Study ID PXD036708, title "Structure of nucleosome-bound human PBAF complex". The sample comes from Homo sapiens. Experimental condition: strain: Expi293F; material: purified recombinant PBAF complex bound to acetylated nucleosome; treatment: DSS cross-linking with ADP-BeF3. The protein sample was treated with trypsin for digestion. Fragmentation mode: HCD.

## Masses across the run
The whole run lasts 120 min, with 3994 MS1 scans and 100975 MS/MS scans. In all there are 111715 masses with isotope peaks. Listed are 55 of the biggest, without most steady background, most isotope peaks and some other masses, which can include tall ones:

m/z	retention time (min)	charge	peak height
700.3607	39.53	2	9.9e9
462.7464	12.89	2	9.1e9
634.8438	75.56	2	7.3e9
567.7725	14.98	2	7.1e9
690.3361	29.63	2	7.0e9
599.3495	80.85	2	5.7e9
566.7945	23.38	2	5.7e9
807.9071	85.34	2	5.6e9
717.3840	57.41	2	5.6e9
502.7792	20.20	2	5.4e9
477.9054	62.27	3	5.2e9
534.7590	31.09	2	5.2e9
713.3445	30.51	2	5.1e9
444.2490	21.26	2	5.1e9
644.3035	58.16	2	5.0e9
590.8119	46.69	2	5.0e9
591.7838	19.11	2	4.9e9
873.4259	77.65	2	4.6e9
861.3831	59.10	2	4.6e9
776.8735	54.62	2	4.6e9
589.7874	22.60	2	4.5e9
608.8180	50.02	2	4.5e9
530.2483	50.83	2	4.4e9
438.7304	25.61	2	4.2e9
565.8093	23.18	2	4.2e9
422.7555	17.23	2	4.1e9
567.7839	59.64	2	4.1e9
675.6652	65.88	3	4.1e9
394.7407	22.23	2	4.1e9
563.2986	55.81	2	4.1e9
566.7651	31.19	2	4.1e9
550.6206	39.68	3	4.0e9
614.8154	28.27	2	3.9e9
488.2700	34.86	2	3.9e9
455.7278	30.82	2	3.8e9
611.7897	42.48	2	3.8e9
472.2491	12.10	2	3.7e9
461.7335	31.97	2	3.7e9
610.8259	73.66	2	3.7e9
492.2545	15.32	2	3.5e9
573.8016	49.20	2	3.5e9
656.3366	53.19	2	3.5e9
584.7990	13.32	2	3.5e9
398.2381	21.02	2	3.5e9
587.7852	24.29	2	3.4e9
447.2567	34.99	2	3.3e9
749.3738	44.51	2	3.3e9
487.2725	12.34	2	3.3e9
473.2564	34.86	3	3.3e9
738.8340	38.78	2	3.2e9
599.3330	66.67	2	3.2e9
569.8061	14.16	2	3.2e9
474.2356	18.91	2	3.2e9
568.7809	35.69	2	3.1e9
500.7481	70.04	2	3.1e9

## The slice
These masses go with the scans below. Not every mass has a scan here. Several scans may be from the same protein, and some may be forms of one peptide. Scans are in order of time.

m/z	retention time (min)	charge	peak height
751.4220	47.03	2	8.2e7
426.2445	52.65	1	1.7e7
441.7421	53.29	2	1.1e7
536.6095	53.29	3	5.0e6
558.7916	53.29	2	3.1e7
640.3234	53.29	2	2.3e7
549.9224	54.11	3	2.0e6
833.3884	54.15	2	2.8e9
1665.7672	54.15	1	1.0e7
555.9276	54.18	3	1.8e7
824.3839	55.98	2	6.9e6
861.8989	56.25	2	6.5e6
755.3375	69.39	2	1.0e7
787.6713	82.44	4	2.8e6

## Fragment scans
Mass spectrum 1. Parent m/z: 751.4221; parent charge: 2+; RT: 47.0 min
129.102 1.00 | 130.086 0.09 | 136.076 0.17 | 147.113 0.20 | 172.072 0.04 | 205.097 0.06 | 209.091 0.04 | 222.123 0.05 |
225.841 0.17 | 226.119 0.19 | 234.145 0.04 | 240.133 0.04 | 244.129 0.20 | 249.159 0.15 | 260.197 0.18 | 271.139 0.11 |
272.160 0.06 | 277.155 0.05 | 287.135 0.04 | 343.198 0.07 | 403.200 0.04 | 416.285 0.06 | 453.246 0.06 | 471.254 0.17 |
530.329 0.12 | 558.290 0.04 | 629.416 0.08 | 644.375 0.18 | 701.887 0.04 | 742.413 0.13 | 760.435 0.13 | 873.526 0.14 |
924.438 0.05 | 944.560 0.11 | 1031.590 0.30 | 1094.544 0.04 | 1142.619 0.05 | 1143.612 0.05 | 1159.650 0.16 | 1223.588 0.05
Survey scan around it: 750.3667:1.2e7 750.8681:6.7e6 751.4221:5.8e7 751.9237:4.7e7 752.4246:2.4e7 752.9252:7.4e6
Peak annotations:
129.10	y1-H2O
130.09	y1-NH3
147.11	y1
172.07	int NG
244.13	int DK
260.20	y2
271.14	int VNG
272.16	int SAL
287.14	int QSA
343.20	b3
403.20	int SALM
416.29	y4
453.25	b4-H2O
471.25	b4
530.33	y5
558.29	b5
644.38	y12++
701.89	y13++
742.41	b7
760.44	y7
873.53	y8
944.56	y9
1031.59	y10
1142.62	y11-NH3
1159.65	y11
ID: VDKQSALMVNGVLK
Assignment confidence: 0.99

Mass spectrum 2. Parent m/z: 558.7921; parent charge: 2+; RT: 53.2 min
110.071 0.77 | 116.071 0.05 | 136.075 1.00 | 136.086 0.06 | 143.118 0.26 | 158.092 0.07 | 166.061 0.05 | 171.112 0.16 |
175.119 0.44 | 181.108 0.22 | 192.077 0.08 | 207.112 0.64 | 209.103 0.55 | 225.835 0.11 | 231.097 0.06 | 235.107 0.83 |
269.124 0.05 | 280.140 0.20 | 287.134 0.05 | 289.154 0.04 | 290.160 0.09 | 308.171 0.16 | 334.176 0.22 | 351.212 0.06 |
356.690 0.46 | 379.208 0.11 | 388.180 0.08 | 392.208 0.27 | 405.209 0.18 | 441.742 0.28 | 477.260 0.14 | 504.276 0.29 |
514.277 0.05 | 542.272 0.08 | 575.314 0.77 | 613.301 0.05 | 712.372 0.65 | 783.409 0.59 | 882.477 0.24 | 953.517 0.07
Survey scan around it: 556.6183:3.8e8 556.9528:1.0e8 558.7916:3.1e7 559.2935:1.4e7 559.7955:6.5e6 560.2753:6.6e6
Peak annotations:
110.07	immonium H
136.08	immonium Y
143.12	int AV-CO
158.09	y1-NH3
171.11	int AV
175.12	y1
181.11	int AH-CO
207.11	a2
209.10	int AH
231.10	int TE
235.11	b2
280.14	int AHA
287.13	y2-NH3
308.17	int VAH
334.18	b3
356.69	b7++
379.21	int AVAH
388.18	y3-NH3
392.21	y7++
405.21	b4
441.74	y8++
477.26	y9++
504.28	y4
514.28	a5
542.27	b5
575.31	y5
712.37	b7
783.41	y7
882.48	y8
953.52	y9
ID: YAVAHAVTER
Assignment confidence: 0.99

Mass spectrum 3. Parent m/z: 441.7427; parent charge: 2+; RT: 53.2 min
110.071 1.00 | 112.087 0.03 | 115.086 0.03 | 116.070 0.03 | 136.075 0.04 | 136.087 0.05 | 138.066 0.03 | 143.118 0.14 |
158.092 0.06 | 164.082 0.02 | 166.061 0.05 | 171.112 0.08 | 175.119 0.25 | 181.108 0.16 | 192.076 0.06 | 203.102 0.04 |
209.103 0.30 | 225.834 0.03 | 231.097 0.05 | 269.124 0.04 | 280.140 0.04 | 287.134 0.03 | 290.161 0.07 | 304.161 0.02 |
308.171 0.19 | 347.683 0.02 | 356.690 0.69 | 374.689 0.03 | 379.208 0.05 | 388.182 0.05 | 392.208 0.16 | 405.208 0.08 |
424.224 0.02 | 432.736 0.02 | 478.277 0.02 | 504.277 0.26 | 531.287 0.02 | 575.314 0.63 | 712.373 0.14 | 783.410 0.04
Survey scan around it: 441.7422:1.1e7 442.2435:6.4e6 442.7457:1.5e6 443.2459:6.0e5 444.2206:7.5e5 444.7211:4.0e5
Against scan 2, the neutral mass is about 234.10 Da lighter. The two peak together, so the shorter may have broken off the longer in the ion source. Recurring here: that scan's y1, y4, y5, y7 and y7++. Moved by the same mass: that scan's b4 to 171.11 (b2 here), b5 to 308.17 (b3 here), b7 to 478.28 (b5 here).
Peak annotations:
110.07	immonium H
112.09	immonium R-NH3
143.12	a2
158.09	y1-NH3
171.11	b2
175.12	y1
181.11	int AH-CO
203.10	int TE-CO
209.10	int AH
231.10	int TE
280.14	int AHA
287.13	y2-NH3
304.16	y2
308.17	b3
347.68	y6-H2O++
356.69	y6++
379.21	b4
388.18	y3-NH3
392.21	y7++
405.21	y3
432.74	p-H2O++
478.28	b5
504.28	y4
575.31	y5
712.37	y6
783.41	y7
ID: VAHAVTER
Assignment confidence: 0.99

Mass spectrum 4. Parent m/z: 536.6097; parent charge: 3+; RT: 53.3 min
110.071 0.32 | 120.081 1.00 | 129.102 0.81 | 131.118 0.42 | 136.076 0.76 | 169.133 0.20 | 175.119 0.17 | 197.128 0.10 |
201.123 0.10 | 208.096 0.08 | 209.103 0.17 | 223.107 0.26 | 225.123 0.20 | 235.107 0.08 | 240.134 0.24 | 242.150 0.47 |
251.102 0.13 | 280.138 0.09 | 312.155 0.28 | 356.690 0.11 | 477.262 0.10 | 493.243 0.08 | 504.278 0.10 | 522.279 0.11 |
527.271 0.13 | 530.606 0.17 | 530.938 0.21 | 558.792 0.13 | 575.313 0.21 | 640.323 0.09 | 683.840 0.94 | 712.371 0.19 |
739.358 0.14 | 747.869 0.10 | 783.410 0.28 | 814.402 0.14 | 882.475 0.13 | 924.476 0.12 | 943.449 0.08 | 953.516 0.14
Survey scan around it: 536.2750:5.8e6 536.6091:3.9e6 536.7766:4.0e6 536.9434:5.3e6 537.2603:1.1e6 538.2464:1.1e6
Relative to scan 2, this peptide measures about 491.24 Da heavier. Recurring here: scan 2's y1, y4, y5, y7, y8, y9 and y9++.
Peak annotations:
110.07	immonium H
136.08	immonium Y
175.12	y1
201.12	int VT
209.10	int AH
223.11	int SY-CO
225.12	b2-NH3
235.11	int YA
242.15	b2
251.10	int SY
280.14	int AHA
312.16	b3-NH3
356.69	y6++
477.26	y9++
504.28	y4
530.61	p-H2O+++
530.94	p-NH3+++
558.79	y10++
575.31	y5
640.32	y11++
683.84	y12++
712.37	y6
739.36	y13-NH3++
747.87	y13++
783.41	y7
882.48	y8
953.52	y9
ID: LQSYYAVAHAVTER
Assignment confidence: 0.99

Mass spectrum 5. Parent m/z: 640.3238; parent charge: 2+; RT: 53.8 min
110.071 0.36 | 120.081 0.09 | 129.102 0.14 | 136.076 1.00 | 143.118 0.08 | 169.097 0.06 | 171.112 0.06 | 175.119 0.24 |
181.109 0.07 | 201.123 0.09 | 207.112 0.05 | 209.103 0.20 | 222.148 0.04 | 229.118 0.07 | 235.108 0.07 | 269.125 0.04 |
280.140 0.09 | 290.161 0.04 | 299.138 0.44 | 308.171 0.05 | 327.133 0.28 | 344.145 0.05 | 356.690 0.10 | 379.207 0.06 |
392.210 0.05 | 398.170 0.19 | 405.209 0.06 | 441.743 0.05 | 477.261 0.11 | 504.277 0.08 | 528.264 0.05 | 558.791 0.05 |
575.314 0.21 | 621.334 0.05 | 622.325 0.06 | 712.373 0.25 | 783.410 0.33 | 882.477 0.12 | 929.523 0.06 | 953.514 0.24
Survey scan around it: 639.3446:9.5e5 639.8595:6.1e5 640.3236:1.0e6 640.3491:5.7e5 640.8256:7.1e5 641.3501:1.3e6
Against scan 2, this peptide measures about 163.06 Da heavier. The two peak together, so the shorter may have broken off the longer in the ion source. The peaks in common include scan 2's y4, y5, y7, y7++, y8, y8++, y9 and y9++. Shifted by that mass: scan 2's b2 to 398.17 (b3 here).
Peak annotations:
110.07	immonium H
136.08	immonium Y
143.12	int AV-CO
171.11	int AV
175.12	y1
181.11	int AH-CO
201.12	int VT
207.11	int YA-CO
209.10	int AH
235.11	int YA
280.14	int AHA
299.14	a2
308.17	int VAH
327.13	b2
356.69	y6++
379.21	int AVAH
392.21	y7++
398.17	b3
405.21	y3
441.74	y8++
477.26	y9++
504.28	y4
558.79	y10++
575.31	y5
712.37	y6
783.41	y7
882.48	y8
953.51	y9
ID: YYAVAHAVTER
Assignment confidence: 0.99

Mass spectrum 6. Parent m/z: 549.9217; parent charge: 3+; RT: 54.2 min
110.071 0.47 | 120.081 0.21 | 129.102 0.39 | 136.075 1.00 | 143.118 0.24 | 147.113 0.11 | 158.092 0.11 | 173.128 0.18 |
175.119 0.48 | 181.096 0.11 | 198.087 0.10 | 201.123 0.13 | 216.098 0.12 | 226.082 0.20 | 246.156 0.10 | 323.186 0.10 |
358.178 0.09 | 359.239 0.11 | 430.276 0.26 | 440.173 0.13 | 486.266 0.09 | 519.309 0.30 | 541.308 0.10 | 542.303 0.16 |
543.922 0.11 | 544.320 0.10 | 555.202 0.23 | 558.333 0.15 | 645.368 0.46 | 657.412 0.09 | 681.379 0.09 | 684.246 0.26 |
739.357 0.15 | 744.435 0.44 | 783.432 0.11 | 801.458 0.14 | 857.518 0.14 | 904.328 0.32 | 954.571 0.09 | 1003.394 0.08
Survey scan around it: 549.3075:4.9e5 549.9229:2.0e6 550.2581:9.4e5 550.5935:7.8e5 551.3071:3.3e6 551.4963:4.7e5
Peak annotations:
136.08	immonium Y
158.09	y1-NH3
175.12	y1
198.09	a2
216.10	int SQ
226.08	b2
246.16	y2
323.19	y6++
359.24	y3
430.28	y4
440.17	b4
541.31	y5-NH3
543.92	p-H2O+++
555.20	b5
558.33	y5
645.37	y6
684.25	b6
744.44	y7
801.46	y8
904.33	b8
1003.39	b9
ID: QD(-h2o)VDDEYGVSQALAR
Assignment confidence: 0.30
Next best: QDVD(-h2o)DEYGVSQALAR - 0.25; QDVDD(-h2o)EYGVSQALAR - 0.20; QDVDDE(-h2o)YGVSQALAR - 0.10
Too few site-determining ions to place the modification firmly.

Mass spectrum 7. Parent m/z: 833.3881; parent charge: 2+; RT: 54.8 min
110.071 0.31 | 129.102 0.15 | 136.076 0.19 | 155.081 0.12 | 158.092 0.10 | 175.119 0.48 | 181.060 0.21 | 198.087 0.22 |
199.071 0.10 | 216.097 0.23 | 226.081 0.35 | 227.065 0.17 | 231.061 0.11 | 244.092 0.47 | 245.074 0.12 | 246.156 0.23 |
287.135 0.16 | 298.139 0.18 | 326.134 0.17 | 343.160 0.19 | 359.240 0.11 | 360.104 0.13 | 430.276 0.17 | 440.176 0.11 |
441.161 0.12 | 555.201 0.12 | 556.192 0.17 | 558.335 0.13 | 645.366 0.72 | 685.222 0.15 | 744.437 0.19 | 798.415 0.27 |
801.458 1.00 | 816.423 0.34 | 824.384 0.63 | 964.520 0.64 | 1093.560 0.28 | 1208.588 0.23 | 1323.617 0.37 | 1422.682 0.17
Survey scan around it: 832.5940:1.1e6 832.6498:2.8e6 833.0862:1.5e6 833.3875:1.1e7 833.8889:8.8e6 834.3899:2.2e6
Peak annotations:
136.08	immonium Y
158.09	y1-NH3
175.12	y1
216.10	a2
226.08	b2-H2O
227.07	b2-NH3
231.06	int DD
244.09	b2
246.16	y2
287.14	int SQA
326.13	b3-NH3
343.16	b3
359.24	y3
360.10	int DDE
430.28	y4
440.18	b4-H2O
441.16	b4-NH3
555.20	b5-H2O
556.19	b5-NH3
558.34	y5
645.37	y6
744.44	y7
801.46	y8
824.38	p-H2O++
964.52	y9
1093.56	y10
1208.59	y11
1323.62	y12
1422.68	y13
ID: QDVDDEYGVSQALAR
Assignment confidence: 0.99

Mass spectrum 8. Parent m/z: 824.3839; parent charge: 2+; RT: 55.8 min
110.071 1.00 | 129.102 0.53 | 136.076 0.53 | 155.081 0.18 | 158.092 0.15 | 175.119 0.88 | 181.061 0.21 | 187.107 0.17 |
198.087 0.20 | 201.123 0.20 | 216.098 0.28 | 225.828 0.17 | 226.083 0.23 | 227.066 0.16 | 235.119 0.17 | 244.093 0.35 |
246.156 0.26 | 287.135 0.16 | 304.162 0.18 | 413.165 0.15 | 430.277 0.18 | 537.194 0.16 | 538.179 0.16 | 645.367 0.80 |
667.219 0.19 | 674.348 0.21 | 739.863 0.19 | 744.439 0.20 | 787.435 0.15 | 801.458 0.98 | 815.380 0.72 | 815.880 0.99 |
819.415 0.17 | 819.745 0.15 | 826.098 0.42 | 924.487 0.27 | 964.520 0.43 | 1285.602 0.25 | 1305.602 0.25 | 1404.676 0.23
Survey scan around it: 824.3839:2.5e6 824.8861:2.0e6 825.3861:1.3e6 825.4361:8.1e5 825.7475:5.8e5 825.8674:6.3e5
Peak annotations:
136.08	immonium Y
158.09	y1-NH3
175.12	y1
187.11	int VS
216.10	a2
226.08	b2-H2O
227.07	b2-NH3
244.09	b2
246.16	y2
287.14	int SQA
430.28	y4
537.19	b5-H2O
538.18	b5-NH3
645.37	y6
667.22	b6-NH3
744.44	y7
801.46	y8
815.38	p-H2O++
815.88	p-H2O++ M+1
964.52	y9
1305.60	y12
1404.68	y13
ID: QDVD(-h2o)DEYGVSQALAR
Assignment confidence: 0.45
Next best: QDVDD(-h2o)EYGVSQALAR - 0.45
Too few site-determining ions to place the modification firmly.

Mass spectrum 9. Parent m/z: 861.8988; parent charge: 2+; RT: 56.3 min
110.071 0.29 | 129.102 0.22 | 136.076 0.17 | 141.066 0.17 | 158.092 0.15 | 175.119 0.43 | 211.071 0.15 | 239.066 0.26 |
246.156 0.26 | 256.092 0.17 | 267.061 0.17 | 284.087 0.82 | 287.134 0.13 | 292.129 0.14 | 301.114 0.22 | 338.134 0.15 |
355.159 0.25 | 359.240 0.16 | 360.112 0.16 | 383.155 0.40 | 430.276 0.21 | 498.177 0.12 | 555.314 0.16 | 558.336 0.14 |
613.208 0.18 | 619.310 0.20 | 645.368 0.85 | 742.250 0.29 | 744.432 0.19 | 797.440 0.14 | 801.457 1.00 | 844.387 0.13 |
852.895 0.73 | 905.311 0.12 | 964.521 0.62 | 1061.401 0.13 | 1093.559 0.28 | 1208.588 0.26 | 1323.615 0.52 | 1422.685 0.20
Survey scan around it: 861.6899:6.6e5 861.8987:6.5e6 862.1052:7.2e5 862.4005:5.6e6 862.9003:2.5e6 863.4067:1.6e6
Relative to scan 7, this peptide measures about 57.02 Da heavier. The peaks in common include scan 7's y6, y7, y8, y9, y10, y11, y12 and y13. Shifted by that mass: that scan's b2 to 301.11.
Peak annotations:
136.08	immonium Y
158.09	y1-NH3
175.12	y1
246.16	y2
284.09	b2-NH3
287.13	int SQA
301.11	b2
359.24	y3
383.16	b3-NH3
430.28	y4
498.18	b4-NH3
558.34	y5
613.21	b5-NH3
645.37	y6
742.25	b6-NH3
744.43	y7
801.46	y8
852.90	p-H2O++
905.31	b7-NH3
964.52	y9
1061.40	b9-NH3
1093.56	y10
1208.59	y11
1323.62	y12
1422.69	y13
ID: QD(cam)VDDEYGVSQALAR
Assignment confidence: 0.70

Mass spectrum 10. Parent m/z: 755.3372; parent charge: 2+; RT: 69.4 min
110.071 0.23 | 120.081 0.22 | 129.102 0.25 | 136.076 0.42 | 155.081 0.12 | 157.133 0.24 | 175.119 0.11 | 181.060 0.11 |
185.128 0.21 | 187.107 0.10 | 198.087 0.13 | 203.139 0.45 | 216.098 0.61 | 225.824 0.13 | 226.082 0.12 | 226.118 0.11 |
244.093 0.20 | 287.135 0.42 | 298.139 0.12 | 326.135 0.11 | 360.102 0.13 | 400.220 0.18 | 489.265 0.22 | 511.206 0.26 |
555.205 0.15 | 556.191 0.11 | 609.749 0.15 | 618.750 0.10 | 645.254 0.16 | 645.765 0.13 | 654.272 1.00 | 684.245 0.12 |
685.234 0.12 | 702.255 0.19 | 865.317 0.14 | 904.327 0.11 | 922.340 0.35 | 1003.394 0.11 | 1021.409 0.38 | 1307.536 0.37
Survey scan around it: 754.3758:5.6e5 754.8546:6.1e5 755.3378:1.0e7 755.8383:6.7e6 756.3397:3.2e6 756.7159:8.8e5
Compared with scan 7, this peptide measures about 156.10 Da lighter. Shared peaks include scan 7's b2. Moved by the same mass: that scan's y3 to 203.14 (y2 here), y6 to 489.27 (y5 here).
Peak annotations:
136.08	immonium Y
185.13	y2-H2O
187.11	int VS
203.14	y2
216.10	a2
226.08	b2-H2O
244.09	b2
287.14	int SQA
326.14	b3-NH3
360.10	int DDE
400.22	int SQAL
489.27	y5
555.21	b5-H2O
556.19	b5-NH3
684.25	b6-H2O
685.23	b6-NH3
702.26	b6
865.32	b7
904.33	b8-H2O
922.34	b8
1003.39	b9-H2O
1021.41	b9
1307.54	b12
ID: QDVDDEYGVSQALA
Assignment confidence: 0.90

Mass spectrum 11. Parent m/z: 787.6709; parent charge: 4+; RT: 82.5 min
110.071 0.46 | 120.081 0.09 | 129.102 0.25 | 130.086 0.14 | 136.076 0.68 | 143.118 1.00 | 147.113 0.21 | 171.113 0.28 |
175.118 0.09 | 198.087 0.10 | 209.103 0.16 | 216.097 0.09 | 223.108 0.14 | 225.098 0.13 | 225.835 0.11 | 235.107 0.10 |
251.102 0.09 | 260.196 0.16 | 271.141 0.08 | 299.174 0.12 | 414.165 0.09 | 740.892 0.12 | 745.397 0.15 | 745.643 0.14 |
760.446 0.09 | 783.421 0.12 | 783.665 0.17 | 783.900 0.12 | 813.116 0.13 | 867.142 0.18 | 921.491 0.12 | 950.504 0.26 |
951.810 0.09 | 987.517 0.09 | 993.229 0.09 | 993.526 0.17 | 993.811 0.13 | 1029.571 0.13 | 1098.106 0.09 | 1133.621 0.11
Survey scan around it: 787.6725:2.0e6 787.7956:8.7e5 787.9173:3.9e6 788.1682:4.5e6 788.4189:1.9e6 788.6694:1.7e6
Compared with scan 1, this peptide measures about 1645.82 Da heavier. Shared peaks include that scan's y1, y2 and y7.
Peak annotations:
110.07	immonium H
129.10	y1-H2O
130.09	y1-NH3
136.08	immonium Y
143.12	a2
147.11	y1
171.11	b2
198.09	int QS-H2O
209.10	int AH
216.10	int QS
223.11	int SY-CO
235.11	int YA
251.10	int SY
260.20	y2
271.14	int VNG
299.17	b3
414.17	int SYY
760.45	y7
783.42	p-NH3++++
783.67	p-NH3++++ M+1
867.14	y24+++
921.49	y25+++
950.50	y26+++
1029.57	y19++
1098.11	y20++
1133.62	y21++
ID: GLQSYYAVAHAVTERVDKQSALMVNGVLK
Assignment confidence: 0.90

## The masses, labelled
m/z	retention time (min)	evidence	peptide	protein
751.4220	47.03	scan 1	VDKQSALMVNGVLK	SMARCA4
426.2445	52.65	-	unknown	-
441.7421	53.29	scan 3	VAHAVTER	SMARCA4
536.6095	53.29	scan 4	LQSYYAVAHAVTER	SMARCA4
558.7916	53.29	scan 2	YAVAHAVTER	SMARCA4
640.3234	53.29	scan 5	YYAVAHAVTER	SMARCA4
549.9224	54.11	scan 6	QD(-h2o)VDDEYGVSQALAR (site uncertain)	SMARCA4
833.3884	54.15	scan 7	QDVDDEYGVSQALAR	SMARCA4
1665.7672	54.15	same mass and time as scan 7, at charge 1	QDVDDEYGVSQALAR	SMARCA4
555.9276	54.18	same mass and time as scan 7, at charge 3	QDVDDEYGVSQALAR	SMARCA4
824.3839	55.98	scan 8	QDVD(-h2o)DEYGVSQALAR (site uncertain)	SMARCA4
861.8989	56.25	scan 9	QD(cam)VDDEYGVSQALAR (uncertain)	SMARCA4, if the peptide is right
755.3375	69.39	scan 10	QDVDDEYGVSQALA	SMARCA4
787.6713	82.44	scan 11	GLQSYYAVAHAVTERVDKQSALMVNGVLK	SMARCA4

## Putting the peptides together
- Scans 1, 2, 3, 4, 5, 6, 7, 8, 10 and 11: 8 peptides of SWI/SNF-related matrix-associated actin-dependent regulator of chromatin subfamily A member 4 (SMARCA4, P51532). These scans cover residues 712-755 of its 1647 residues. Scan 9 may belong here too.